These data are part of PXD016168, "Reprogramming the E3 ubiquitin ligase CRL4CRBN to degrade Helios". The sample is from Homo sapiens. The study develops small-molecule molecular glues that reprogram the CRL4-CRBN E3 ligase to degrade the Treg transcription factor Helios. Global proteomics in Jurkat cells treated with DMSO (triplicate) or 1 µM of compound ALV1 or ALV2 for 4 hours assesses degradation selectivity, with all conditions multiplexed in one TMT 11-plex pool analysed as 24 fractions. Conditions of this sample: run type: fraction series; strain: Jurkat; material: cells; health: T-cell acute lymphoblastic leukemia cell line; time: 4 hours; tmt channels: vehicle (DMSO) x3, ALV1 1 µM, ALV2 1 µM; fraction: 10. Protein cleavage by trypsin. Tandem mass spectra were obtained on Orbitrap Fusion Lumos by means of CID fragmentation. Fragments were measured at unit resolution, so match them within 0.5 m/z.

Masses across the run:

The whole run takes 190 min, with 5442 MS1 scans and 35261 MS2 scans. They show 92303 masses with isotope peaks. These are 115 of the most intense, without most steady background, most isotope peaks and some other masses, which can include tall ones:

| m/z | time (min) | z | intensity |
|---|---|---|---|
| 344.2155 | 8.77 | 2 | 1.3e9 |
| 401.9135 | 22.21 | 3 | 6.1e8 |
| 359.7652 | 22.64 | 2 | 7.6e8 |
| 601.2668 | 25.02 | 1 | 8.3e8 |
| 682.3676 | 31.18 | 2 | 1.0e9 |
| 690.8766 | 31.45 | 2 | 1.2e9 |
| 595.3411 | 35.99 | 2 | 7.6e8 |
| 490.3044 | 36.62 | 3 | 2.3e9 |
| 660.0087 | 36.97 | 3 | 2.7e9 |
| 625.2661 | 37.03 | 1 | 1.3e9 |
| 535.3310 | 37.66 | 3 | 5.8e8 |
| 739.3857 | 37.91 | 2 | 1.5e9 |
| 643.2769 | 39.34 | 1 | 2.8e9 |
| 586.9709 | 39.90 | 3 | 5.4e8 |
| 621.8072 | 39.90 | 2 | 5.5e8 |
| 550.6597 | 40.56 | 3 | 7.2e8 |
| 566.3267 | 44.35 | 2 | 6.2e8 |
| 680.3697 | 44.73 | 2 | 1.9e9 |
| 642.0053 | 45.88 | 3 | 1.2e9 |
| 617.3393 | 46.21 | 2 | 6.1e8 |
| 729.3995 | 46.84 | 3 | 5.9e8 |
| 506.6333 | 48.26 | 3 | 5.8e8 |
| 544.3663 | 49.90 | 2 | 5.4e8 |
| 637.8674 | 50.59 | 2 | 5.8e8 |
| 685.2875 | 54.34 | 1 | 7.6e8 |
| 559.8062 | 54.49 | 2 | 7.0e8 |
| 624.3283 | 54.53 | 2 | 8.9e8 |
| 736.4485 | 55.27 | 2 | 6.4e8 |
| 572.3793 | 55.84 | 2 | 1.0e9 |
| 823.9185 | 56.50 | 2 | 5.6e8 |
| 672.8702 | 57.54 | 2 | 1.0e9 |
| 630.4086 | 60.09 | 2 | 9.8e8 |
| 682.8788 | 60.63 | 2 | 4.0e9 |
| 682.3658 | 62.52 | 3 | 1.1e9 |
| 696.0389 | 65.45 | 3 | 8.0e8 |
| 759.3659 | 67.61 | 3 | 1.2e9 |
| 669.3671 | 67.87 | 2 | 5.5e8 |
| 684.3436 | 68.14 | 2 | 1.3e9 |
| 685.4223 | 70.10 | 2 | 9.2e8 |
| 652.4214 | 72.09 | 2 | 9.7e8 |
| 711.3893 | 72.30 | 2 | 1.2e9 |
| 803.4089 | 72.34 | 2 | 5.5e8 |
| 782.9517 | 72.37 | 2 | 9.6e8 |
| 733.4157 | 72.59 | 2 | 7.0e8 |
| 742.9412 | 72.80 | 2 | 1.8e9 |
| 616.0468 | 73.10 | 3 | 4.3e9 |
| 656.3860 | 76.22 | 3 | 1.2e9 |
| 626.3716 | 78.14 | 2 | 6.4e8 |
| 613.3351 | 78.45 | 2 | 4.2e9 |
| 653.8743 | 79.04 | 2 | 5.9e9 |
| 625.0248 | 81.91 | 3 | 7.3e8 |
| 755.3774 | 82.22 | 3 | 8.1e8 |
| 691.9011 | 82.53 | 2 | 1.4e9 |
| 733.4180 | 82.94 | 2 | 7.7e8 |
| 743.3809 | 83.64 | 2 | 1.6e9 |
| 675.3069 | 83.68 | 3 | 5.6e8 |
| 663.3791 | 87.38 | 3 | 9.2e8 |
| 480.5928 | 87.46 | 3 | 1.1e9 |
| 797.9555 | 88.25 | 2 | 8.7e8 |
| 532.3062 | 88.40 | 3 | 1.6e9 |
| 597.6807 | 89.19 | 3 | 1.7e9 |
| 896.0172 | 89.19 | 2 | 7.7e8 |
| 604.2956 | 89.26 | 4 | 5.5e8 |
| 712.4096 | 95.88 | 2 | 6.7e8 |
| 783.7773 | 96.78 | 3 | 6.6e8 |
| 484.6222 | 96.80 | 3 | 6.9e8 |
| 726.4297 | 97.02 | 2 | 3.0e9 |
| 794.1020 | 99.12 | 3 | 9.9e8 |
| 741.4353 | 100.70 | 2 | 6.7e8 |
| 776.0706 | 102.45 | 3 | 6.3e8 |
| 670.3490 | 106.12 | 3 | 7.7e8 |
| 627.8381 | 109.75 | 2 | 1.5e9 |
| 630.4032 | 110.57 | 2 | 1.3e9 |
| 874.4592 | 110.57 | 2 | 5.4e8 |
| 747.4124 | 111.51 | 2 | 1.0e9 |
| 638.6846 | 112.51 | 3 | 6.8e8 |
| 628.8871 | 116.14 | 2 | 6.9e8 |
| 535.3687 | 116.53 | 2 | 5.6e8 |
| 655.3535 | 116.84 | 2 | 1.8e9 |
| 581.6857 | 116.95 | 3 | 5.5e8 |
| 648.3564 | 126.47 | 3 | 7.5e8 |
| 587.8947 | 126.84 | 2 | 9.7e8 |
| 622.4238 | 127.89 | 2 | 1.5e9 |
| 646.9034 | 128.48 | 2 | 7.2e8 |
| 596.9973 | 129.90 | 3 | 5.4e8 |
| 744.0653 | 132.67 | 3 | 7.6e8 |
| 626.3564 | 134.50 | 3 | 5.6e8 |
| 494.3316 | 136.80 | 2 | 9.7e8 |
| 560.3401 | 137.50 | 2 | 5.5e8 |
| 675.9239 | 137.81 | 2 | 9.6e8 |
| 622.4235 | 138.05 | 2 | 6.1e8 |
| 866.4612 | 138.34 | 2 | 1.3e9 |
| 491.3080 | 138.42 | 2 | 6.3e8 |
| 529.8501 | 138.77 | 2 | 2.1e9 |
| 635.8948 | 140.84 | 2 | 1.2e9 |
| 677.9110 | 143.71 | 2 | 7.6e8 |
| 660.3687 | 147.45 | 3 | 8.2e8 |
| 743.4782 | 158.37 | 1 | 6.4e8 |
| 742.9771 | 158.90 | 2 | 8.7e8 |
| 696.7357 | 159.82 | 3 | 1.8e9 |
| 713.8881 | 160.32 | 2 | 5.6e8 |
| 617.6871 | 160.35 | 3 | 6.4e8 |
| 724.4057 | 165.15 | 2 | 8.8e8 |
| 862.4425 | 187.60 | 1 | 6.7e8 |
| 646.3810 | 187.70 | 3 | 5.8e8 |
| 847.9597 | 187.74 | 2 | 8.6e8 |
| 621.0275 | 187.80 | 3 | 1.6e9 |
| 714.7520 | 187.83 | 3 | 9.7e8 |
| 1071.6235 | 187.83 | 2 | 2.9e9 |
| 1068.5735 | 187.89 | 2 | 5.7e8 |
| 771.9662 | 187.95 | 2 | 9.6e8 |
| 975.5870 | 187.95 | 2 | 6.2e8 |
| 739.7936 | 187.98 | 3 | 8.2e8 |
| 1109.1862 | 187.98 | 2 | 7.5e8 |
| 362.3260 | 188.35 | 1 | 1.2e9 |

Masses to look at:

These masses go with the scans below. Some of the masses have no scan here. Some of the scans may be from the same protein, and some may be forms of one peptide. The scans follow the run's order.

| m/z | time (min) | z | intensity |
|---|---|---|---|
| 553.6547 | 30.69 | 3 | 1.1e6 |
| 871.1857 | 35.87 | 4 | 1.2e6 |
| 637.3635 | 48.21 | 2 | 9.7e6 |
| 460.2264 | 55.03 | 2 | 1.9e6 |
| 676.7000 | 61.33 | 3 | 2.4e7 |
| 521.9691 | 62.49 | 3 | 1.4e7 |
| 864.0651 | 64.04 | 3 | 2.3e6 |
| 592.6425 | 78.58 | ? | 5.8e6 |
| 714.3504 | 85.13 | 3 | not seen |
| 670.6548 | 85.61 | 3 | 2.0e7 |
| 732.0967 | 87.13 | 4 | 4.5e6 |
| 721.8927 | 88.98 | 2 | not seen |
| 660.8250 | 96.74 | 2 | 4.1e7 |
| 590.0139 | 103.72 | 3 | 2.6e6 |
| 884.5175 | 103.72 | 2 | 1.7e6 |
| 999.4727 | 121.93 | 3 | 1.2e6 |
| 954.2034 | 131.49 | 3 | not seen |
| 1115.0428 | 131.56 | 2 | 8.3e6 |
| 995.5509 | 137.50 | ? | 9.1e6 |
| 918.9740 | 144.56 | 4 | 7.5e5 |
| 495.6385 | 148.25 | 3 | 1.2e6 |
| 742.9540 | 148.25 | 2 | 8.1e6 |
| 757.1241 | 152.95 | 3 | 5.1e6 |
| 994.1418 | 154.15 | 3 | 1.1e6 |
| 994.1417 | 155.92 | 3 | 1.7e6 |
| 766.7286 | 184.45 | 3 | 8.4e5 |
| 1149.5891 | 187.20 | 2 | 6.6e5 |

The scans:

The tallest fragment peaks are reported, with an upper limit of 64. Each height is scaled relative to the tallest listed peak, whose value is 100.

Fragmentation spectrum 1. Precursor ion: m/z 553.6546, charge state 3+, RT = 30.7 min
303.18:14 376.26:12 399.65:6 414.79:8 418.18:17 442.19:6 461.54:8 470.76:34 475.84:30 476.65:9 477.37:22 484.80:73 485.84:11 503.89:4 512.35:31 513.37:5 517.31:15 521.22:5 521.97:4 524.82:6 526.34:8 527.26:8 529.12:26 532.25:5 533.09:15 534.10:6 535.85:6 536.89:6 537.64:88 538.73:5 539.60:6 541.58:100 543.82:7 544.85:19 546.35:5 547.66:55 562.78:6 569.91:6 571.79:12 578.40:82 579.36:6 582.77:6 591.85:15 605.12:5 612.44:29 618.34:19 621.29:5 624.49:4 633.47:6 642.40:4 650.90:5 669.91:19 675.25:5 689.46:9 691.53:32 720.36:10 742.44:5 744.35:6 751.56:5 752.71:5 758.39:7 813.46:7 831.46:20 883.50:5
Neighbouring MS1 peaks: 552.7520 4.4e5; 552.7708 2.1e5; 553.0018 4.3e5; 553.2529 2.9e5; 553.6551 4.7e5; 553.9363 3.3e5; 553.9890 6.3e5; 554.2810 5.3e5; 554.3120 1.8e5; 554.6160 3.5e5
Marked peaks: 376.26 [y(1)], 477.37 [y(2)], 578.40 [y(3)], 691.53 [y(4)], 537.64 [y(8)^2], 650.90 [y(11)^2], 744.35 [b(6)], 831.46 [b(7)], 484.80 [b(8)^2], 541.58 [b(9)^2], 591.85 [b(10)^2], 813.46 [b(7)-18], 475.84 [b(8)-18^2], 547.66 [prec-18^3], 579.36 [y(3) M+1]
Best hit: [TMT6plex]-EGLGASSHITTK[TMT6plex], probability 0.99
Protein: GDNF family receptor alpha-1 (GFRA1, P56159)

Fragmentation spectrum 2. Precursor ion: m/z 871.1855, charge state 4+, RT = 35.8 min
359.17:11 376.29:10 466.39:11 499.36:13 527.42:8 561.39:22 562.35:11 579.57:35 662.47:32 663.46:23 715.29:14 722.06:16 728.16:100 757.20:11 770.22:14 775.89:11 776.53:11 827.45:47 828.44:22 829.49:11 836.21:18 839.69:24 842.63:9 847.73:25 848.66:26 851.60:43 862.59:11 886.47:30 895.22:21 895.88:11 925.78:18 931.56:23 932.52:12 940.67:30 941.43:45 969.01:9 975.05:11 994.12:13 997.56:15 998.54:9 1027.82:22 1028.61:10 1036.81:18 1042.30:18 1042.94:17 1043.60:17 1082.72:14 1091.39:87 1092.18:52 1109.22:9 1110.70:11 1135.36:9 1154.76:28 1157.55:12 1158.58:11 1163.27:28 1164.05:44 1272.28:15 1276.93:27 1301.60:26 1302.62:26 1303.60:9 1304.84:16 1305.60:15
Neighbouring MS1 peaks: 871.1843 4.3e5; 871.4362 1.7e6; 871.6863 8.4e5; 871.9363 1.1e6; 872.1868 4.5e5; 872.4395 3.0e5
Marked peaks: 376.29 [y(1)], 561.39 [y(3)], 662.47 [y(4)], 931.56 [y(7)], 466.39 [y(7)^2], 847.73 [y(15)^2], 925.78 [y(16)^2], 994.12 [y(17)^2], 1091.39 [y(19)^2], 728.16 [y(19)^3], 359.17 [b(1)], 527.42 [b(3)], 827.45 [b(6)], 940.67 [b(7)], 997.56 [b(8)], 1301.60 [b(11)], 895.22 [b(15)^2], 1027.82 [b(18)^2], 1304.84 [b(24)^2], 1043.60 [y(8)-17], 1110.70 [b(20)-18^2], 499.36 [a(3)], 579.57 [y(9)^2 or b(9)^2], 775.89 [y(21)^3 or b(21)^3], 1157.55 [b(9) or y(9)], 1163.27 [y(21)^2 or b(21)^2], 828.44 [b(6) M+1], 932.52 [y(7) M+1], 998.54 [b(8) M+1], 1302.62 [b(11) M+1]
Best hit: [TMT6plex]-EPAQGDLGC[Carbamidomethyl]GSPPHRPPAPSSPEGPDTGQK[TMT6plex], probability 0.99
Protein: Isoform 2 of Oxidation resistance protein 1 (OXR1, Q8N573-2)

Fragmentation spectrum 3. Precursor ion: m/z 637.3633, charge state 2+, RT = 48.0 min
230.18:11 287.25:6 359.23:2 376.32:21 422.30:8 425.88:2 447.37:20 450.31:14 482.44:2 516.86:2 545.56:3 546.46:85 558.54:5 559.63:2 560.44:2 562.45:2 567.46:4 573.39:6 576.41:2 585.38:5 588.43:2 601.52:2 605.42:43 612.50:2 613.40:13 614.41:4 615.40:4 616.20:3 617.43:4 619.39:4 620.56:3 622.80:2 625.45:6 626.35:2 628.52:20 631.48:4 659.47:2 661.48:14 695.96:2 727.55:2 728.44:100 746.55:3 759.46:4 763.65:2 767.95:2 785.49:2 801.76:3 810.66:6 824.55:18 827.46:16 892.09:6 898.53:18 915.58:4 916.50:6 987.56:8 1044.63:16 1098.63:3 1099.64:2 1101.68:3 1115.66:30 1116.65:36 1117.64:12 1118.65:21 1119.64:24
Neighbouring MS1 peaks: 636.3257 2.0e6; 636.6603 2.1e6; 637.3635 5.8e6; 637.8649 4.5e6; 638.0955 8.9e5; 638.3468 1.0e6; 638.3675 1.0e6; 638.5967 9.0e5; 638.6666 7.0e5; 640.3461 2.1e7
Marked peaks: 376.32 [y(1)], 447.37 [y(2)], 546.46 [y(3)], 661.48 [y(4)], 824.55 [y(5)], 987.56 [y(6)], 287.25 [b(1)], 450.31 [b(2)], 613.40 [b(3)], 728.44 [b(4)], 827.46 [b(5)], 898.53 [b(6)], 422.30 [a(2)], 585.38 [a(3)], 628.52 [prec-18^2], 614.41 [b(3) M+1]
Best hit: [TMT6plex]-GYYDVAK[TMT6plex], probability 0.99
Protein: Ankyrin repeat domain-containing protein 12 (ANKRD12, Q6UB98) (or a close relative)

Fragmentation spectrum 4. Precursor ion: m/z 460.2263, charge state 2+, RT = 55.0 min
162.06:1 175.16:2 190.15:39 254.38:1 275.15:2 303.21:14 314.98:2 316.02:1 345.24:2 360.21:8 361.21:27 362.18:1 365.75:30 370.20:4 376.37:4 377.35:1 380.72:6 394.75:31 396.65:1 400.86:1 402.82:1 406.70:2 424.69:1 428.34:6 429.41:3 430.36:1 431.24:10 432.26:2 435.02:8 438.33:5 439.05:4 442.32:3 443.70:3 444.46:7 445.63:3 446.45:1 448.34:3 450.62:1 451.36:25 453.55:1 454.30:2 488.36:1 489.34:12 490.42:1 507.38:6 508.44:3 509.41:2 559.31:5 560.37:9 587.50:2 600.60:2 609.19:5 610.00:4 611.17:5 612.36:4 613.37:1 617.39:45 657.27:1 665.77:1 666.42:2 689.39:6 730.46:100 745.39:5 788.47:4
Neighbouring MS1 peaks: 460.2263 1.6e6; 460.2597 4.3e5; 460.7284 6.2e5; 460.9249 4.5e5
Marked peaks: 175.16 [y(1)], 361.21 [y(2)], 489.34 [y(3)], 560.37 [y(4)], 617.39 [y(5)], 730.46 [y(6)], 365.75 [y(6)^2], 190.15 [b(1)], 303.21 [b(2)], 360.21 [b(3)], 431.24 [b(4)], 559.31 [b(5)], 745.39 [b(6)], 275.15 [a(2)], 451.36 [prec-18^2], 362.18 [y(2) M+1], 432.26 [b(4) M+1], 490.42 [y(3) M+1]
Best hit: [Acetyl]-M[Oxidation]LGAQWR, probability 0.99
Protein: Isoform 2 of Matrin-3 (MATR3, P43243-2)

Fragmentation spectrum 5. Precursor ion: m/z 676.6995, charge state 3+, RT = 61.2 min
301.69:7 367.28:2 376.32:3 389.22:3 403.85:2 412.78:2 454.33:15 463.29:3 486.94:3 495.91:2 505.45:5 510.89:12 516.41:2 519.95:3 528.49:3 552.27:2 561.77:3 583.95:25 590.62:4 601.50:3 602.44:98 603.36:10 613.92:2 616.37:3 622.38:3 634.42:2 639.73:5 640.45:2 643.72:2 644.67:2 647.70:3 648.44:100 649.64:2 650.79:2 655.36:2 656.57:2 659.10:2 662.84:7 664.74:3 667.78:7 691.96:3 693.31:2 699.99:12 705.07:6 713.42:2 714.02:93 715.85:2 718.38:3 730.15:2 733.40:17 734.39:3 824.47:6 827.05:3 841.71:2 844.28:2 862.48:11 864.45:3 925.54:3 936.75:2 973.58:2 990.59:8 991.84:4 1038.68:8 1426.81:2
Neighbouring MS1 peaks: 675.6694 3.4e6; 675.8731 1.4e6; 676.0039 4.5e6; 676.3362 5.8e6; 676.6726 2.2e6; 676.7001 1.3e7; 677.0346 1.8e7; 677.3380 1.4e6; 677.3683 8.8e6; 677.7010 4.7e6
Marked peaks: 376.32 [y(1)], 505.45 [y(2)], 602.44 [y(3)], 733.40 [y(4)], 367.28 [y(4)^2], 862.48 [y(5)], 990.59 [y(6)], 552.27 [y(7)^2], 824.47 [b(5)], 412.78 [b(5)^2], 925.54 [b(6)], 463.29 [b(6)^2], 1038.68 [b(7)], 519.95 [b(7)^2], 583.95 [b(8)^2], 648.44 [b(9)^2], 1426.81 [b(10)], 714.02 [b(10)^2], 827.05 [b(12)^2], 510.89 [b(7)-18^2], 454.33 [a(2) or b(6)-18^2], 603.36 [y(3) M+1], 734.39 [y(4) M+1]
Best hit: [TMT6plex]-DHQTITIQEMPEK[TMT6plex], probability 0.99
Protein: DNA replication licensing factor MCM3 (MCM3, P25205)

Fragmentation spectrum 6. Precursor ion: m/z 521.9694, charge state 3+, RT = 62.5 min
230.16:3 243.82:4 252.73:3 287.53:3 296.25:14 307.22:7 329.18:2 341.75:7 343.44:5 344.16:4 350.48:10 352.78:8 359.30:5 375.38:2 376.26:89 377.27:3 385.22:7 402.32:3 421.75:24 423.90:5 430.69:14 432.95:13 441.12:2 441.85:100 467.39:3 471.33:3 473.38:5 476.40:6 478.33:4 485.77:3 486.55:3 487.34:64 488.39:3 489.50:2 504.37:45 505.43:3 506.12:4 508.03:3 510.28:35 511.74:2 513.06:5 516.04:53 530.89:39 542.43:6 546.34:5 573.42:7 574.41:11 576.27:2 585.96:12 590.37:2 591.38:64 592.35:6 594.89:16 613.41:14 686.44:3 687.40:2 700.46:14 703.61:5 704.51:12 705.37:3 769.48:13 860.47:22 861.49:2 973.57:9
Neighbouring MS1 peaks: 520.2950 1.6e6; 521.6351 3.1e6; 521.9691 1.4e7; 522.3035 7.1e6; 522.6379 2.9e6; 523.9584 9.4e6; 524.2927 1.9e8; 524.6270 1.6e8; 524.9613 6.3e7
Marked peaks: 376.26 [y(1)], 504.37 [y(2)], 252.73 [y(2)^2], 591.38 [y(3)], 296.25 [y(3)^2], 704.51 [y(4)], 352.78 [y(4)^2], 432.95 [y(5)^2], 476.40 [y(6)^2], 329.18 [b(1)], 471.33 [b(3)], 542.43 [b(4)], 613.41 [b(5)], 307.22 [b(5)^2], 700.46 [b(6)], 860.47 [b(7)], 430.69 [b(7)^2], 973.57 [b(8)], 487.34 [b(8)^2], 530.89 [b(9)^2], 594.89 [b(10)^2], 359.30 [y(1)-17], 573.42 [y(3)-18], 686.44 [y(4)-18], 421.75 [b(7)-18^2], 585.96 [b(10)-18^2], 516.04 [prec-18^3], 377.27 [y(1) M+1], 505.43 [y(2) M+1], 592.35 [y(3) M+1], 705.37 [y(4) M+1], 861.49 [b(7) M+1]
Best hit: [TMT6plex]-VAAAASC[Carbamidomethyl]LSQK[TMT6plex], probability 0.99
Protein: G2/mitotic-specific cyclin-B2 (CCNB2, O95067)

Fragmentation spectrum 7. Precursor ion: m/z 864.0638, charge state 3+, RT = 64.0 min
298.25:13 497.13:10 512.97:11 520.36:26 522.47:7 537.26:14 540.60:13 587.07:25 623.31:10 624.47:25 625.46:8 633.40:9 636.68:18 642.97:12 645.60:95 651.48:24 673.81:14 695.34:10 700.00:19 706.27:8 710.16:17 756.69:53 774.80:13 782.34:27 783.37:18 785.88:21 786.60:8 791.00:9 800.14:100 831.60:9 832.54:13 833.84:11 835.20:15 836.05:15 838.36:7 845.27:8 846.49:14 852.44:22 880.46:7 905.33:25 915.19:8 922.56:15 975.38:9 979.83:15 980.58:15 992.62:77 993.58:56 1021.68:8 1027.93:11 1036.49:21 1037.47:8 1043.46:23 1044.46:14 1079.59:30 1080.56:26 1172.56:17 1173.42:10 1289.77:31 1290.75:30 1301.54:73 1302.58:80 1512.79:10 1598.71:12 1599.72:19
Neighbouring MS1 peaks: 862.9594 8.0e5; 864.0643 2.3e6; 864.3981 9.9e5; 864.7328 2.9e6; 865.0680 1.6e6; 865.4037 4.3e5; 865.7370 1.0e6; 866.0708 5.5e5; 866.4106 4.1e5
Marked peaks: 537.26 [y(5)], 624.47 [y(6)], 695.34 [y(7)], 782.34 [y(8)], 992.62 [y(10)], 1079.59 [y(11)], 540.60 [y(11)^2], 1289.77 [y(13)], 645.60 [y(13)^2], 710.16 [y(14)^2], 774.80 [y(15)^2], 706.27 [b(4)], 880.46 [b(6)], 1043.46 [b(7)], 522.47 [b(7)^2], 1172.56 [b(8)], 1301.54 [b(9)], 651.48 [b(9)^2], 700.00 [b(10)^2], 756.69 [b(11)^2], 1598.71 [b(12)], 800.14 [b(12)^2], 905.33 [b(14)^2], 1027.93 [b(17)^2], 520.36 [y(5)-17], 791.00 [b(12)-18^2], 852.44 [a(6)], 625.46 [y(6) M+1], 783.37 [y(8) M+1], 993.58 [y(10) M+1], 1044.46 [b(7) M+1], 1080.56 [y(11) M+1], 1173.42 [b(8) M+1], 1290.75 [y(13) M+1]
Best hit: [TMT6plex]-C[Carbamidomethyl]SDNSSYEEPLSPISASSSTSR, probability 0.99
Protein: Polyhomeotic-like protein 2 (PHC2, Q8IXK0)

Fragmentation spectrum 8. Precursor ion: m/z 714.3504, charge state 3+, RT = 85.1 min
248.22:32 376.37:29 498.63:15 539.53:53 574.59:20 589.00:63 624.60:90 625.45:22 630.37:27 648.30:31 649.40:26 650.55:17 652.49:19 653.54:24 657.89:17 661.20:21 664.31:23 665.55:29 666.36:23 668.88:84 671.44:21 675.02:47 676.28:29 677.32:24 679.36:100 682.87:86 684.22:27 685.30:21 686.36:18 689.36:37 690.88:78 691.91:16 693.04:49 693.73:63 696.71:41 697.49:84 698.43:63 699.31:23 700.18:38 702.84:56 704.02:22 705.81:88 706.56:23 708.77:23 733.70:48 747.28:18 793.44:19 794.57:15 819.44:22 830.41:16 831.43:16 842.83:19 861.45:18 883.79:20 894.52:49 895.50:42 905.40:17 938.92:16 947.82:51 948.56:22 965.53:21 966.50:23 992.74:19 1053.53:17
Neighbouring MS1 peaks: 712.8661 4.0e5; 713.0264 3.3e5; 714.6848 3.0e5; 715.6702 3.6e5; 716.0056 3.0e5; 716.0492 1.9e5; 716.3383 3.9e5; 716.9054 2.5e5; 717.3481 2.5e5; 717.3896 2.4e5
Marked peaks: no ion series assigned
Best hit: unassigned

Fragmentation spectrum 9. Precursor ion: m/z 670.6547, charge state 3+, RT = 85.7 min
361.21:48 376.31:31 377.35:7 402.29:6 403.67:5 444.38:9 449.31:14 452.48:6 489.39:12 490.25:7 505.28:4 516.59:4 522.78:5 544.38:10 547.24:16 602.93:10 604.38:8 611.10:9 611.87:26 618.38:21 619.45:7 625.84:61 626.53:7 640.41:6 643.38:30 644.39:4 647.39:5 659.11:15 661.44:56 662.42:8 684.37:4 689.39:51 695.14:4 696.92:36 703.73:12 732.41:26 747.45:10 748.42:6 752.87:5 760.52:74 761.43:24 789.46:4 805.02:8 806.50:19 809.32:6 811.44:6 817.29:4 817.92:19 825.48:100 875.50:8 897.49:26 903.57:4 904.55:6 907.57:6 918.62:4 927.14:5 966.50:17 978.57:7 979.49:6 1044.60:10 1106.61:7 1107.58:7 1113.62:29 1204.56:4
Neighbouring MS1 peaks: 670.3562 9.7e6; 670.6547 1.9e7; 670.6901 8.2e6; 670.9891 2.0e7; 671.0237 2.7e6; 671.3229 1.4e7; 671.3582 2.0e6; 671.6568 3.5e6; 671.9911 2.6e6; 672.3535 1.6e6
Marked peaks: 361.21 [y(2)], 547.24 [y(4)], 618.38 [y(5)], 689.39 [y(6)], 760.52 [y(7)], 897.49 [y(8)], 449.31 [y(8)^2], 1044.60 [y(9)], 522.78 [y(9)^2], 1204.56 [y(10)], 602.93 [y(10)^2], 684.37 [y(11)^2], 805.02 [y(14)^2], 402.29 [b(2)], 544.38 [b(4)], 643.38 [b(5)], 806.50 [b(6)], 966.50 [b(7)], 1113.62 [b(8)], 625.84 [b(9)^2], 661.44 [b(10)^2], 696.92 [b(11)^2], 732.41 [b(12)^2], 825.48 [b(14)^2], 918.62 [b(15)^2], 619.45 [y(5) M+1], 644.39 [b(5) M+1], 761.43 [y(7) M+1]
Best hit: [TMT6plex]-GDAAVYC[Carbamidomethyl]FHAAAGEWR, probability 0.99
Protein: Kelch repeat and BTB domain-containing protein 11 (KBTBD11, O94819)

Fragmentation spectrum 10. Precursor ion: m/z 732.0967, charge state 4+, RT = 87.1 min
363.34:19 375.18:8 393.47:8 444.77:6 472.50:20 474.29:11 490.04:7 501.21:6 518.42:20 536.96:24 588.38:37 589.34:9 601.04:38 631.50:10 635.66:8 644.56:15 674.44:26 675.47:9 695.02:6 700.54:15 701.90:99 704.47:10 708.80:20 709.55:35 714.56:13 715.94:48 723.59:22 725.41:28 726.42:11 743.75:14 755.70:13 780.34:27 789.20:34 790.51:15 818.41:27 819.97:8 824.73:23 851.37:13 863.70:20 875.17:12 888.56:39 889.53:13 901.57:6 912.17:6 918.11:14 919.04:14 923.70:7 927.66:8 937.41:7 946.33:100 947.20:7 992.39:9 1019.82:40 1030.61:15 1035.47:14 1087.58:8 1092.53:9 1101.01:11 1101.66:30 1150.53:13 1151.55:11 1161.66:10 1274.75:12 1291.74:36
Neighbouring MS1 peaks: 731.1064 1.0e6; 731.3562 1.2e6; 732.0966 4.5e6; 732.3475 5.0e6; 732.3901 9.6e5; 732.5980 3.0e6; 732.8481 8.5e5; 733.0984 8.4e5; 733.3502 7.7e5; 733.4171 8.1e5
Marked peaks: 375.18 [y(3)], 474.29 [y(4)], 588.38 [y(5)], 725.41 [y(6)], 363.34 [y(6)^2], 888.56 [y(7)], 1035.47 [y(8)], 518.42 [y(8)^2], 1150.53 [y(9)], 755.70 [y(12)^2], 819.97 [y(13)^2], 863.70 [y(14)^2], 927.66 [y(15)^2], 992.39 [y(16)^2], 501.21 [b(2)], 472.50 [b(6)^2], 536.96 [b(7)^2], 601.04 [b(8)^2], 644.56 [b(9)^2], 789.20 [b(11)^2], 824.73 [b(12)^2], 946.33 [b(14)^2], 1019.82 [b(15)^2], 1101.01 [b(16)^2], 818.41 [b(18)^3], 851.37 [b(19)^3], 875.17 [b(20)^3], 918.11 [b(21)^3], 589.34 [y(5) M+1], 726.42 [y(6) M+1], 889.53 [y(7) M+1], 1151.55 [y(9) M+1]
Best hit: [TMT6plex]-RDLSIEEQSEC[Carbamidomethyl]AQDFYHNVAER, probability 0.99
Protein: Rab5 GDP/GTP exchange factor (RABGEF1, Q9UJ41)

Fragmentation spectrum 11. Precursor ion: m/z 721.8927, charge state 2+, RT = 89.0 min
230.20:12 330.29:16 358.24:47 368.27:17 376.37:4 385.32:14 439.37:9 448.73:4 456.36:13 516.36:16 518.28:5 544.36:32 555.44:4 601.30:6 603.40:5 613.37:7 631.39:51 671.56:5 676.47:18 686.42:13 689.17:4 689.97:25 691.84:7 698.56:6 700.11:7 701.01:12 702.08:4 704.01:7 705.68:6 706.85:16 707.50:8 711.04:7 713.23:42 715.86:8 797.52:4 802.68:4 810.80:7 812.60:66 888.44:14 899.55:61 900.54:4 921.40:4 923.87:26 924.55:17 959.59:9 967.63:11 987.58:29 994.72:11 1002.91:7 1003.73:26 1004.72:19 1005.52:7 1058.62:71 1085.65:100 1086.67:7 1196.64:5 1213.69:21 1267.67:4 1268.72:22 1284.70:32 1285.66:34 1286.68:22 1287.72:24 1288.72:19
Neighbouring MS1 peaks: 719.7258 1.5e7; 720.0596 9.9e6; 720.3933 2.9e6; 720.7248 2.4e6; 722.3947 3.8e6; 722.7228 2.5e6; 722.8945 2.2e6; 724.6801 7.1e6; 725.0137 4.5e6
Marked peaks: 385.32 [y(3)], 456.36 [y(4)], 555.44 [y(5)], 812.60 [y(7)], 899.55 [y(8)], 1085.65 [y(9)], 544.36 [b(2)], 631.39 [b(3)], 888.44 [b(5)], 987.58 [b(6)], 1058.62 [b(7)], 1268.72 [b(9)], 368.27 [y(3)-17], 439.37 [y(4)-17], 698.56 [y(6)-17], 613.37 [b(3)-18], 330.29 [a(1)], 516.36 [a(2)], 603.40 [a(3)], 959.59 [a(6)], 358.24 [b(1) or y(6)^2], 713.23 [prec-18^2], 900.54 [y(8) M+1], 1086.67 [y(9) M+1]
Best hit: [TMT6plex]-QWSPC[Carbamidomethyl]VAPLR, probability 0.99
Protein: Kelch repeat and BTB domain-containing protein 11 (KBTBD11, O94819)

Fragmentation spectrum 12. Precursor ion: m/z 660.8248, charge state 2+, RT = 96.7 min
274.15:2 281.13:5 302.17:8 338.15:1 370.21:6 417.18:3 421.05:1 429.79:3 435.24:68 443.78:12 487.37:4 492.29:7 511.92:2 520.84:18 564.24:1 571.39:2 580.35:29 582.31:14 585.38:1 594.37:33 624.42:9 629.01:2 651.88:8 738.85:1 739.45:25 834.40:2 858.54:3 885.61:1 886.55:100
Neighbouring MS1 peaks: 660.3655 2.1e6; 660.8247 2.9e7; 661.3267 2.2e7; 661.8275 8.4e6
Marked peaks: 281.13 [y(2)], 338.15 [y(3)], 435.24 [y(4)], 582.31 [y(5)], 487.37 [b(3)], 624.42 [b(4)], 739.45 [b(5)], 370.21 [b(5)^2], 886.55 [b(6)], 443.78 [b(6)^2], 492.29 [b(7)^2], 520.84 [b(8)^2], 594.37 [b(9)^2], 417.18 [y(4)-18], 858.54 [a(6)], 651.88 [prec-18^2]
Best hit: [TMT6plex]-GSIHDFPGFD, probability 0.99
Protein: Annexin A6 (ANXA6, P08133)

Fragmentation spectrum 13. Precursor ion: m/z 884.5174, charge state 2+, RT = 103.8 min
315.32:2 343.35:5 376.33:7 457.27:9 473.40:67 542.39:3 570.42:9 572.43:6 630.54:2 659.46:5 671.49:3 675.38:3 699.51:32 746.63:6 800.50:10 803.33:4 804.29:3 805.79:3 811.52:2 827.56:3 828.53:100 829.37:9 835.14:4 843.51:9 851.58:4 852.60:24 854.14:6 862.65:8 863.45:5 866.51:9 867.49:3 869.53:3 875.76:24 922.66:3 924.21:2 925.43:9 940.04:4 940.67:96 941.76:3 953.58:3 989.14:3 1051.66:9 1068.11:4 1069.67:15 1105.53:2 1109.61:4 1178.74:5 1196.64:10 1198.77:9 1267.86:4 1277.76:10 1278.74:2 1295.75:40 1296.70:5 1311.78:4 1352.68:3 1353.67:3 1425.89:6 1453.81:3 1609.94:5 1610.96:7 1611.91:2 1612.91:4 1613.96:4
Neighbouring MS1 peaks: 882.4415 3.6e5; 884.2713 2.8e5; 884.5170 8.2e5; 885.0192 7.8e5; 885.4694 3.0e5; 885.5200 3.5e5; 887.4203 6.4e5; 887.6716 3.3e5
Marked peaks: 376.33 [y(1)], 473.40 [y(2)], 572.43 [y(3)], 659.46 [y(4)], 746.63 [y(5)], 843.51 [y(6)], 940.67 [y(7)], 1069.67 [y(8)], 1198.77 [y(9)], 1311.78 [y(10)], 1425.89 [y(11)], 343.35 [b(1)], 457.27 [b(2)], 570.42 [b(3)], 699.51 [b(4)], 828.53 [b(5)], 925.43 [b(6)], 1109.61 [b(8)], 1196.64 [b(9)], 1295.75 [b(10)], 922.66 [y(7)-18], 1051.66 [y(8)-18], 811.52 [b(5)-17], 1178.74 [b(9)-18], 1277.76 [b(10)-18], 315.32 [a(1)], 542.39 [a(3)], 671.49 [a(4)], 800.50 [a(5)], 875.76 [prec-18^2], 829.37 [b(5) M+1], 941.76 [y(7) M+1], 1296.70 [b(10) M+1]
Best hit: [TMT6plex]-LNLEEPPSSVPK[TMT6plex], probability 0.99
Protein: Receptor-interacting serine/threonine-protein kinase 3 (RIPK3, Q9Y572)

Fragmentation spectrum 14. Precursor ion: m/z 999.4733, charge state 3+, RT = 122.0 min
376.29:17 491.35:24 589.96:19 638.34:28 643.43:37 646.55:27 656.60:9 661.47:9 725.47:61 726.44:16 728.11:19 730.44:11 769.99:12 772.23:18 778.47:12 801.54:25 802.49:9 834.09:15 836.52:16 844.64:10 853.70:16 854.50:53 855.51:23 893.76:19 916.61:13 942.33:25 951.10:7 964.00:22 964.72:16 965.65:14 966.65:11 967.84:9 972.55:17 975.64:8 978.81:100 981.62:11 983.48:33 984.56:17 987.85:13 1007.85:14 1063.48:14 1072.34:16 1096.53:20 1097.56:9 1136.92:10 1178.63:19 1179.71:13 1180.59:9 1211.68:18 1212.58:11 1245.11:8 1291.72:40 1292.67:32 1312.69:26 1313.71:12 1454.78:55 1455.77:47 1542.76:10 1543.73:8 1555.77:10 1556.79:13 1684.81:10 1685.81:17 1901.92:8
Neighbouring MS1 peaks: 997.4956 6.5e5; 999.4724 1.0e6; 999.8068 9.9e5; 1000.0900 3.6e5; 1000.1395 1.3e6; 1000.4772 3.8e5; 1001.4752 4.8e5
Marked peaks: 376.29 [y(1)], 491.35 [y(2)], 638.34 [y(3)], 725.47 [y(4)], 854.50 [y(5)], 983.48 [y(6)], 1096.53 [y(7)], 1211.68 [y(8)], 1312.69 [y(9)], 1542.76 [y(11)], 772.23 [y(11)^2], 853.70 [y(12)^2], 643.43 [b(4)], 730.44 [b(5)], 801.54 [b(6)], 916.61 [b(7)], 1178.63 [b(9)], 589.96 [b(9)^2], 1291.72 [b(10)], 646.55 [b(10)^2], 1454.78 [b(11)], 728.11 [b(11)^2], 1555.77 [b(12)], 778.47 [b(12)^2], 1684.81 [b(13)], 893.76 [b(14)^2], 951.10 [b(15)^2], 1007.85 [b(16)^2], 1072.34 [b(17)^2], 1136.92 [b(18)^2], 836.52 [y(5)-18], 844.64 [y(12)-18^2], 834.09 [b(13)-18^2], 726.44 [y(4) M+1], 802.49 [b(6) M+1], 855.51 [y(5) M+1], 984.56 [y(6) M+1], 1097.56 [y(7) M+1], 1179.71 [b(9) M+1], 1212.58 [y(8) M+1], 1292.67 [b(10) M+1], 1313.71 [y(9) M+1], 1455.77 [b(11) M+1], 1543.73 [y(11) M+1]
Best hit: [TMT6plex]-VSNISADDM[Oxidation]LYTETDLEESM[Oxidation]DK[TMT6plex], probability 0.99
Protein: Cleavage and polyadenylation specificity factor subunit 3 (CPSF3, Q9UKF6)

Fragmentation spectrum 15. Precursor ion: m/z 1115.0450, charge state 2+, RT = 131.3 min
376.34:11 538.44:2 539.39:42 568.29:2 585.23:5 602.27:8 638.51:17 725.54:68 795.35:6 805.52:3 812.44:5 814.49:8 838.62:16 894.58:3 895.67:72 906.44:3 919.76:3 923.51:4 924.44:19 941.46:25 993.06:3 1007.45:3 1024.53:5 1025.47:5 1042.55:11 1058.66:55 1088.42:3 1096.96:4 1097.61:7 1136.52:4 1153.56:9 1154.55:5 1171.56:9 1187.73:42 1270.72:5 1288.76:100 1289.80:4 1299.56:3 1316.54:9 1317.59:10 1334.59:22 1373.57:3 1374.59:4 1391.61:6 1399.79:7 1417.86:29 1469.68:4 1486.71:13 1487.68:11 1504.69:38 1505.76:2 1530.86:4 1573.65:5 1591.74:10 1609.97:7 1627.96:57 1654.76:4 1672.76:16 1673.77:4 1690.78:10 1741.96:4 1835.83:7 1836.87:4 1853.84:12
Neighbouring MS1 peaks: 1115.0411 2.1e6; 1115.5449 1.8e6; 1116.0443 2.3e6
Marked peaks: 376.34 [y(1)], 539.39 [y(2)], 638.51 [y(3)], 725.54 [y(4)], 838.62 [y(5)], 895.67 [y(6)], 1058.66 [y(7)], 1187.73 [y(8)], 1288.76 [y(9)], 1417.86 [y(10)], 1530.86 [y(11)], 1627.96 [y(12)], 814.49 [y(12)^2], 1741.96 [y(13)], 993.06 [y(15)^2], 602.27 [b(5)], 812.44 [b(7)], 941.46 [b(8)], 1042.55 [b(9)], 1171.56 [b(10)], 1334.59 [b(11)], 1391.61 [b(12)], 1504.69 [b(13)], 1591.74 [b(14)], 1690.78 [b(15)], 1853.84 [b(16)], 1270.72 [y(9)-18], 1399.79 [y(10)-18], 1609.97 [y(12)-18], 805.52 [y(12)-18^2], 585.23 [b(5)-17], 795.35 [b(7)-17], 923.51 [b(8)-18], 924.44 [b(8)-17], 1024.53 [b(9)-18], 1153.56 [b(10)-18], 1316.54 [b(11)-18], 1317.59 [b(11)-17], 1373.57 [b(12)-18], 1374.59 [b(12)-17], 1486.71 [b(13)-18], 1573.65 [b(14)-18], 1672.76 [b(15)-18], 1835.83 [b(16)-18], 1289.80 [y(9) M+1], 1505.76 [b(13) M+1]
Best hit: DEENNPLETEYGLSVYK[TMT6plex], probability 0.99
Protein: DNA replication licensing factor MCM3 (MCM3, P25205)

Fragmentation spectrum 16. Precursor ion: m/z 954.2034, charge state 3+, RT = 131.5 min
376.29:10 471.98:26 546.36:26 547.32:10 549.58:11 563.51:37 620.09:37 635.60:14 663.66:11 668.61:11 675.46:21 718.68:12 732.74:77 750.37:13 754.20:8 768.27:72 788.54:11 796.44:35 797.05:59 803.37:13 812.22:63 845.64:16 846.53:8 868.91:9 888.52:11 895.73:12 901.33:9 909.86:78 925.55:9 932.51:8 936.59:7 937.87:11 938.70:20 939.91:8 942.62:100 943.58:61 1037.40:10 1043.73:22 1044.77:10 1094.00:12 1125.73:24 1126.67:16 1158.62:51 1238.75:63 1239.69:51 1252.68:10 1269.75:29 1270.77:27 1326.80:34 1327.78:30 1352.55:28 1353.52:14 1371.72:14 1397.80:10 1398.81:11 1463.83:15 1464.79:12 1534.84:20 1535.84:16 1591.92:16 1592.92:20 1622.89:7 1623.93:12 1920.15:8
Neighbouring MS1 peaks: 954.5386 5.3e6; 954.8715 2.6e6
Marked peaks: 376.29 [y(1)], 546.36 [y(3)], 675.46 [y(4)], 788.54 [y(5)], 845.64 [y(6)], 942.62 [y(7)], 471.98 [y(7)^2], 1043.73 [y(8)], 1269.75 [y(10)], 635.60 [y(10)^2], 1326.80 [y(11)], 1397.80 [y(12)], 1622.89 [y(14)], 812.22 [y(14)^2], 868.91 [y(15)^2], 925.55 [b(6)], 1125.73 [b(8)], 563.51 [b(8)^2], 1238.75 [b(9)], 620.09 [b(9)^2], 668.61 [b(10)^2], 1463.83 [b(11)], 732.74 [b(11)^2], 1534.84 [b(12)], 768.27 [b(12)^2], 1591.92 [b(13)], 796.44 [b(13)^2], 909.86 [b(15)^2], 1037.40 [b(18)^2], 1094.00 [b(19)^2], 1252.68 [y(10)-17 or y(22)^2], 547.32 [y(3) M+1], 846.53 [y(6) M+1], 943.58 [y(7) M+1], 1044.77 [y(8) M+1], 1126.67 [b(8) M+1], 1239.69 [b(9) M+1], 1270.77 [y(10) M+1], 1327.78 [y(11) M+1], 1464.79 [b(11) M+1], 1535.84 [b(12) M+1]
Best hit: [TMT6plex]-QNRPSLAELPQAGPETPGLEGLK[TMT6plex], probability 0.99
Protein: Receptor-interacting serine/threonine-protein kinase 3 (RIPK3, Q9Y572)

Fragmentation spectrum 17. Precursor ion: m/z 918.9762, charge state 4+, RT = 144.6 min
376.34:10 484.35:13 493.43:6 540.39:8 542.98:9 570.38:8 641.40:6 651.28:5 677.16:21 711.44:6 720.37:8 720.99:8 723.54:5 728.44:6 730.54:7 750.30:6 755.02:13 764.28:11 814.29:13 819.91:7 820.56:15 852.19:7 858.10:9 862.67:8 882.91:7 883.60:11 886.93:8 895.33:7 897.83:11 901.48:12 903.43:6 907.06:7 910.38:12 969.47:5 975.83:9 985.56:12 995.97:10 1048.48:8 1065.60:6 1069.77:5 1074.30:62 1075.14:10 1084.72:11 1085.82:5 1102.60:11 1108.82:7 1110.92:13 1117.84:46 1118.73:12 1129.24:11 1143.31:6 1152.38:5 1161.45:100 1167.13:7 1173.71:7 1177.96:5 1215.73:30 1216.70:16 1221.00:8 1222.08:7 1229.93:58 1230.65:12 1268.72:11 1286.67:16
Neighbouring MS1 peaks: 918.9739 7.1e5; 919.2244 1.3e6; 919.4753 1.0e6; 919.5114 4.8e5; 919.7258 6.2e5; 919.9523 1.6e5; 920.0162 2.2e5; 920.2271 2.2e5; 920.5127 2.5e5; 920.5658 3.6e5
Marked peaks: 723.54 [y(11)^2], 862.67 [y(13)^2], 1074.30 [y(17)^2], 1117.84 [y(18)^2], 1161.45 [y(19)^2], 1229.93 [y(20)^2], 858.10 [y(21)^3], 1110.92 [y(29)^3], 540.39 [b(3)], 641.40 [b(4)], 728.44 [b(5)], 1102.60 [b(9)], 1215.73 [b(10)], 677.16 [b(11)^2], 720.37 [b(12)^2], 764.28 [b(13)^2], 975.83 [b(17)^2], 1143.31 [b(20)^2], 1129.24 [b(28)^3], 985.56 [b(8)-18], 1084.72 [b(9)-18], 1085.82 [b(9)-18 M+1], 1216.70 [b(10) M+1]
Best hit: [TMT6plex]-NPVTSSTSVLHSSPLNVFMGSPGK[TMT6plex]EENENR, probability 0.99
Protein: Protein NEDD1 (NEDD1, Q8NHV4)

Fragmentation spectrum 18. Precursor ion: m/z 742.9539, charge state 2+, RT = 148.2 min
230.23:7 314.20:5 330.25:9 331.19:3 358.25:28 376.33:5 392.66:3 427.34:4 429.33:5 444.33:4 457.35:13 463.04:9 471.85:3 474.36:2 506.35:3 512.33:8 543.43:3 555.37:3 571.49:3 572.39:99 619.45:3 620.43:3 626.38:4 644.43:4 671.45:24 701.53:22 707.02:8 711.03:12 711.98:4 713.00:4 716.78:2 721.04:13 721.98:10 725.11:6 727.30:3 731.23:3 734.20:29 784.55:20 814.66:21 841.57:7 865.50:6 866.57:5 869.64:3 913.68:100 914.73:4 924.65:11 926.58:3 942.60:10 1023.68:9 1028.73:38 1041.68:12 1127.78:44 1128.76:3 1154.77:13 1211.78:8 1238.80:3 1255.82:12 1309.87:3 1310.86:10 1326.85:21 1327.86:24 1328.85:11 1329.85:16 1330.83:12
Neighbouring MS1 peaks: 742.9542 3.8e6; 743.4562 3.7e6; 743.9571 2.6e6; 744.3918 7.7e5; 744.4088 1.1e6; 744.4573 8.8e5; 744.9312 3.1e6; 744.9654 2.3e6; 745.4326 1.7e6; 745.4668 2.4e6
Marked peaks: 444.33 [y(4)], 543.43 [y(5)], 644.43 [y(6)], 701.53 [y(7)], 814.66 [y(8)], 913.68 [y(9)], 1028.73 [y(10)], 1127.78 [y(11)], 358.25 [b(1)], 457.35 [b(2)], 572.39 [b(3)], 671.45 [b(4)], 784.55 [b(5)], 841.57 [b(6)], 942.60 [b(7)], 1041.68 [b(8)], 1154.77 [b(9)], 1211.78 [b(10)], 1310.86 [b(11)], 314.20 [y(3)-17], 427.34 [y(4)-17], 626.38 [y(6)-18], 555.37 [b(3)-17], 924.65 [b(7)-18], 1023.68 [b(8)-18], 330.25 [a(1)], 429.33 [a(2)], 734.20 [prec-18^2], 914.73 [y(9) M+1], 1128.76 [y(11) M+1]
Best hit: [TMT6plex]-QVDVLGTVIGVR, probability 0.99
Protein: CST complex subunit STN1 (STN1, Q9H668)

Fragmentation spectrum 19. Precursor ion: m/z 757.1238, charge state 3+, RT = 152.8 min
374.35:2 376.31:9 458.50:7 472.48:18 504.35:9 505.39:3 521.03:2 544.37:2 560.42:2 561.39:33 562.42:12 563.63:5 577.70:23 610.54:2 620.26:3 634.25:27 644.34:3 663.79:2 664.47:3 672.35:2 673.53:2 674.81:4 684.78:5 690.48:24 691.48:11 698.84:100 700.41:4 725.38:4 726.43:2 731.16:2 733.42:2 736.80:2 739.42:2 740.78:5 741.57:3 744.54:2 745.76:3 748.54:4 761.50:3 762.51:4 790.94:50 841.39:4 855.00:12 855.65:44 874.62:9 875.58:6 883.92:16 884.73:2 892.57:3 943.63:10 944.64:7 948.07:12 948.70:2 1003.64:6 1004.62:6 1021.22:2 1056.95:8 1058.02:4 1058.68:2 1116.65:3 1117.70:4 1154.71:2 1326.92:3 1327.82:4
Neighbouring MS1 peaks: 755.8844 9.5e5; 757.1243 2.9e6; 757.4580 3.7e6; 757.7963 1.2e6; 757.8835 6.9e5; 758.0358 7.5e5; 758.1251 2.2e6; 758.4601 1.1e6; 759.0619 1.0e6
Marked peaks: 376.31 [y(1)], 504.35 [y(2)], 561.39 [y(3)], 690.48 [y(4)], 761.50 [y(5)], 874.62 [y(6)], 1003.64 [y(7)], 1116.65 [y(8)], 1326.92 [y(10)], 943.63 [b(4)], 472.48 [b(4)^2], 577.70 [b(6)^2], 634.25 [b(7)^2], 698.84 [b(8)^2], 790.94 [b(10)^2], 855.00 [b(11)^2], 883.92 [b(12)^2], 672.35 [y(4)-18], 744.54 [y(5)-17], 505.39 [y(2) M+1], 562.42 [y(3) M+1], 691.48 [y(4) M+1], 875.58 [y(6) M+1], 944.64 [b(4) M+1]
Best hit: [TMT6plex]-C[Carbamidomethyl]K[TMT6plex]PVPLLELAEGQK[TMT6plex], probability 0.99
Protein: Protein NEDD1 (NEDD1, Q8NHV4)

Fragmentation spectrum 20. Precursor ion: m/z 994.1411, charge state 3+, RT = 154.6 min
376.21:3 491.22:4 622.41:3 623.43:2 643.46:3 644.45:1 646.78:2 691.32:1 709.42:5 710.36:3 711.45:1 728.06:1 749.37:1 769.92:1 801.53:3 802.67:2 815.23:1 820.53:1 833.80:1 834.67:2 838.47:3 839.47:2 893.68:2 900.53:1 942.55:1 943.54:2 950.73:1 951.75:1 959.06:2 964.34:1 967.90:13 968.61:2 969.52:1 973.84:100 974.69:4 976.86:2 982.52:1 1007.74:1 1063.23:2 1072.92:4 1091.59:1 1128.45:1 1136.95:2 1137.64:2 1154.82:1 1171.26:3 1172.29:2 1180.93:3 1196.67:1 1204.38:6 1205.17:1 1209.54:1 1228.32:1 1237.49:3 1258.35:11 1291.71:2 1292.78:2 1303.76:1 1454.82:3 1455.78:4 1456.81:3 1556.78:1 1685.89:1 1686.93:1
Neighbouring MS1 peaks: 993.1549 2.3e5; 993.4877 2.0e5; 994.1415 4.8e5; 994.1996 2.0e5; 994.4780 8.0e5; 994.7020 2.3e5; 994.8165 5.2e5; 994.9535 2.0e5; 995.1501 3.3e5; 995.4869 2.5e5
Against scan 14, the neutral mass is about 16.00 Da lighter. The peaks in common include scan 14's b(4), b(6), b(11), y(1) and y(2). Shifted by that mass: that scan's y(3) to 622.41, y(4) to 709.42, y(5) to 838.47.
Marked peaks: 376.21 [y(1)], 491.22 [y(2)], 622.41 [y(3)], 709.42 [y(4)], 838.47 [y(5)], 643.46 [b(4)], 801.53 [b(6)], 1454.82 [b(11)], 1063.23 [b(17)-18^2], 1171.26 [b(19)-18^2], 644.45 [b(4) M+1], 710.36 [y(4) M+1], 802.67 [b(6) M+1], 1455.78 [b(11) M+1]
Best hit: [TMT6plex]-VSNISADDM[Oxidation]LYTETDLEESMDK[TMT6plex], probability 0.90
Protein: Cleavage and polyadenylation specificity factor subunit 3 (CPSF3, Q9UKF6)

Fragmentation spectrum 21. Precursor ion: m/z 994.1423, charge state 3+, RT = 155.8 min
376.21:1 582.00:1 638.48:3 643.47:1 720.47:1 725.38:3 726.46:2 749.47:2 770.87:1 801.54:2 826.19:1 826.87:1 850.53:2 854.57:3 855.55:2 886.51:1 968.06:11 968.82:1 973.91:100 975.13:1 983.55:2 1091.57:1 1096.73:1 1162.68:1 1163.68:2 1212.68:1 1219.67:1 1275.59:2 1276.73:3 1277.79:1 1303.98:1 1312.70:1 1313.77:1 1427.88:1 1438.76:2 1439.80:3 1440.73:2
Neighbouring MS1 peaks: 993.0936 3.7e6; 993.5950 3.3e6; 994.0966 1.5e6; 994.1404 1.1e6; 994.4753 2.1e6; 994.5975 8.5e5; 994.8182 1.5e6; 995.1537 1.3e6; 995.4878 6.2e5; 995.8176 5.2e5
Compared with scan 14, this peptide measures about 15.99 Da lighter. The peaks in common include that scan's y(3), y(4) and y(5). Moved by the same mass: that scan's b(10) to 1275.59, b(11) to 1438.76.
Marked peaks: 638.48 [y(3)], 725.38 [y(4)], 854.57 [y(5)], 1275.59 [b(10)], 1438.76 [b(11)], 855.55 [y(5) M+1]
Best hit: [TMT6plex]-VSNISADDMLYTETDLEESM[Oxidation]DK[TMT6plex], probability 0.90
Protein: Cleavage and polyadenylation specificity factor subunit 3 (CPSF3, Q9UKF6)

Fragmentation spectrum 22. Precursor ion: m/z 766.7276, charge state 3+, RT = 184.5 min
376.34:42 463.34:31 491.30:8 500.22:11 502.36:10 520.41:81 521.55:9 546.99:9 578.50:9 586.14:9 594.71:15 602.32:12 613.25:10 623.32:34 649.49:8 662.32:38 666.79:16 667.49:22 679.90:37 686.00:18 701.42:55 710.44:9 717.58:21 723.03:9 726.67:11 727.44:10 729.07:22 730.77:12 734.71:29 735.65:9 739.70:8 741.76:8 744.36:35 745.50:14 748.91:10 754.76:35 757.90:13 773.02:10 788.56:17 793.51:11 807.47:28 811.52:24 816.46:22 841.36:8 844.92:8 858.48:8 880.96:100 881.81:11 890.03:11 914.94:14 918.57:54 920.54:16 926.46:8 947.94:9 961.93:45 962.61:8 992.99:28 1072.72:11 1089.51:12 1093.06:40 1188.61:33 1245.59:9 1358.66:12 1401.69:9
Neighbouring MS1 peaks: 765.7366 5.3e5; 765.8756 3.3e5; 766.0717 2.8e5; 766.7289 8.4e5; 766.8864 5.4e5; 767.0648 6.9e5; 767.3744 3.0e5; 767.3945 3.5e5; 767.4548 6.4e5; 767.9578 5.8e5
Marked peaks: 376.34 [y(1)], 463.34 [y(2)], 520.41 [y(3)], 667.49 [y(4)], 811.52 [y(6)], 926.46 [b(5)], 1089.51 [b(6)], 1188.61 [b(7)], 1245.59 [b(8)], 623.32 [b(8)^2], 1358.66 [b(9)], 679.90 [b(9)^2], 744.36 [b(10)^2], 773.02 [b(11)^2], 918.57 [b(14)^2], 961.93 [b(15)^2], 502.36 [y(3)-18], 649.49 [y(4)-18], 793.51 [y(6)-18], 546.99 [y(9)-18^2], 807.47 [b(12)-18^2], 521.55 [y(3) M+1]
Best hit: [TMT6plex]-QYEEFYVGLEGSFGSK[TMT6plex], probability 0.99
Protein: DNA replication licensing factor MCM3 (MCM3, P25205)

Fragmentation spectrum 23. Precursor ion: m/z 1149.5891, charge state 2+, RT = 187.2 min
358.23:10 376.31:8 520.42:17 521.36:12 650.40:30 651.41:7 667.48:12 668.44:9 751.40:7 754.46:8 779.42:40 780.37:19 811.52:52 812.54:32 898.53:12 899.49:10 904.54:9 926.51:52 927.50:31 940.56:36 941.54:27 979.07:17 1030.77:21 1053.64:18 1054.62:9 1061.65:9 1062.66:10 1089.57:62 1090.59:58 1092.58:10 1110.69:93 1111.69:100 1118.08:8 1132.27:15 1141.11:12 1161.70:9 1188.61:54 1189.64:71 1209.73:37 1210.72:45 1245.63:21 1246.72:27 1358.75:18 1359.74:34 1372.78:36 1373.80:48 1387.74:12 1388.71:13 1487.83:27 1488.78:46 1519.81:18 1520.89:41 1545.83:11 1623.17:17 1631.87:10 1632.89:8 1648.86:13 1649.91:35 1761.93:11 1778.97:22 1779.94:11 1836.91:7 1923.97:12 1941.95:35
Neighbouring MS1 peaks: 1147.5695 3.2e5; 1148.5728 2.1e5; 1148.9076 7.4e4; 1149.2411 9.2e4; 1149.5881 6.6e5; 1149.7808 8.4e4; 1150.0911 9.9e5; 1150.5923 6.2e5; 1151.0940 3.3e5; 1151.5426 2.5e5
The same neutral mass as scan 22, at another charge, but 3 min later. Shared peaks include that scan's b(6), b(7), b(8), b(9), y(1), y(3), y(4) and y(6).
Marked peaks: 376.31 [y(1)], 520.42 [y(3)], 667.48 [y(4)], 754.46 [y(5)], 811.52 [y(6)], 940.56 [y(7)], 1053.64 [y(8)], 1110.69 [y(9)], 1209.73 [y(10)], 1372.78 [y(11)], 1519.81 [y(12)], 1648.86 [y(13)], 358.23 [b(1)], 521.36 [b(2)], 650.40 [b(3)], 779.42 [b(4)], 926.51 [b(5)], 1089.57 [b(6)], 1188.61 [b(7)], 1245.63 [b(8)], 1358.75 [b(9)], 1487.83 [b(10)], 1631.87 [b(12)], 1778.97 [b(13)], 1092.58 [y(9)-18], 1923.97 [y(15)-17], 1761.93 [b(13)-17], 751.40 [a(4)], 898.53 [a(5)], 1061.65 [a(6)], 651.41 [b(3) M+1], 780.37 [b(4) M+1], 812.54 [y(6) M+1], 927.50 [b(5) M+1], 941.54 [y(7) M+1], 1054.62 [y(8) M+1], 1632.89 [b(12) M+1], 1779.94 [b(13) M+1]
Best hit: [TMT6plex]-QYEEFYVGLEGSFGSK[TMT6plex], probability 0.99
Protein: DNA replication licensing factor MCM3 (MCM3, P25205)

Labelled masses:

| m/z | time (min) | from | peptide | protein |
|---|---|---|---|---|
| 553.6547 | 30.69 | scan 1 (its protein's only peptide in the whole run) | [TMT6plex]-EGLGASSHITTK[TMT6plex] | GFRA1 (rests on one peptide) |
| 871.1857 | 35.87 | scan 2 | [TMT6plex]-EPAQGDLGC[Carbamidomethyl]GSPPHRPPAPSSPEGPDTGQK[TMT6plex] | OXR1 |
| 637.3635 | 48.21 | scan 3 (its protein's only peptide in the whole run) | [TMT6plex]-GYYDVAK[TMT6plex] | ANKRD12 (or a close relative) (rests on one peptide) |
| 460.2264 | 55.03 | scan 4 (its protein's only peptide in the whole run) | [Acetyl]-M[Oxidation]LGAQWR | MATR3 (rests on one peptide) |
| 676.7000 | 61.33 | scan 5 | [TMT6plex]-DHQTITIQEMPEK[TMT6plex] | MCM3 |
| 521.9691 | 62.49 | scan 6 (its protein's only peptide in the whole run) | [TMT6plex]-VAAAASC[Carbamidomethyl]LSQK[TMT6plex] | CCNB2 (rests on one peptide) |
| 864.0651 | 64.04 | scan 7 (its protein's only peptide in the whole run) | [TMT6plex]-C[Carbamidomethyl]SDNSSYEEPLSPISASSSTSR | PHC2 (rests on one peptide) |
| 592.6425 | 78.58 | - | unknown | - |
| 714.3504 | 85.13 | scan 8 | unknown | - |
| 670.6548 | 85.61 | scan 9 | [TMT6plex]-GDAAVYC[Carbamidomethyl]FHAAAGEWR | KBTBD11 |
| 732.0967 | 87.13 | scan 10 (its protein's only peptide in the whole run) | [TMT6plex]-RDLSIEEQSEC[Carbamidomethyl]AQDFYHNVAER | RABGEF1 (rests on one peptide) |
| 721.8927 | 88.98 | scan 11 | [TMT6plex]-QWSPC[Carbamidomethyl]VAPLR | KBTBD11 |
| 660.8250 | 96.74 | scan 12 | [TMT6plex]-GSIHDFPGFD | ANXA6 |
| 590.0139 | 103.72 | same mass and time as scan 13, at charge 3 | [TMT6plex]-LNLEEPPSSVPK[TMT6plex] | RIPK3 |
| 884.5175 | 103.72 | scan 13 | [TMT6plex]-LNLEEPPSSVPK[TMT6plex] | RIPK3 |
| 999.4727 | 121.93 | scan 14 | [TMT6plex]-VSNISADDM[Oxidation]LYTETDLEESM[Oxidation]DK[TMT6plex] | CPSF3 |
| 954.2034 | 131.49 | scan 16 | [TMT6plex]-QNRPSLAELPQAGPETPGLEGLK[TMT6plex] | RIPK3 |
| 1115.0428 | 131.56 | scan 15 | DEENNPLETEYGLSVYK[TMT6plex] | MCM3 |
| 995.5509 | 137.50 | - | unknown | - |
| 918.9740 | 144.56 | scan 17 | [TMT6plex]-NPVTSSTSVLHSSPLNVFMGSPGK[TMT6plex]EENENR | NEDD1 |
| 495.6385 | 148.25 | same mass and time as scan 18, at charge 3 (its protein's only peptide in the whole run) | [TMT6plex]-QVDVLGTVIGVR | STN1 (rests on one peptide) |
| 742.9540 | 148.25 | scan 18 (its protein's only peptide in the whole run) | [TMT6plex]-QVDVLGTVIGVR | STN1 (rests on one peptide) |
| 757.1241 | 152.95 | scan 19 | [TMT6plex]-C[Carbamidomethyl]K[TMT6plex]PVPLLELAEGQK[TMT6plex] | NEDD1 |
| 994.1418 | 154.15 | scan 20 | [TMT6plex]-VSNISADDM[Oxidation]LYTETDLEESMDK[TMT6plex] | CPSF3 |
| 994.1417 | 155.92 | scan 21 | [TMT6plex]-VSNISADDMLYTETDLEESM[Oxidation]DK[TMT6plex] | CPSF3 |
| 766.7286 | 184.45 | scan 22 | [TMT6plex]-QYEEFYVGLEGSFGSK[TMT6plex] | MCM3 |
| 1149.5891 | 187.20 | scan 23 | [TMT6plex]-QYEEFYVGLEGSFGSK[TMT6plex] | MCM3 |

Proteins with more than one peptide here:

- Scans 5, 15, 22 and 23: 3 peptides of DNA replication licensing factor MCM3 (MCM3, P25205). These scans cover residues 94-109 and 178-207 of its 808 residues.
- Scans 9 and 11: 2 peptides of Kelch repeat and BTB domain-containing protein 11 (KBTBD11, O94819). These scans cover residues 323-338 and 533-542 of its 623 residues.
- Scans 13 and 16: 2 peptides of Receptor-interacting serine/threonine-protein kinase 3 (RIPK3, Q9Y572). These scans cover residues 237-259 and 352-363 of its 518 residues.
- Scans 17 and 19: 2 peptides of Protein NEDD1 (NEDD1, Q8NHV4). These scans cover residues 66-79 and 448-477 of its 660 residues.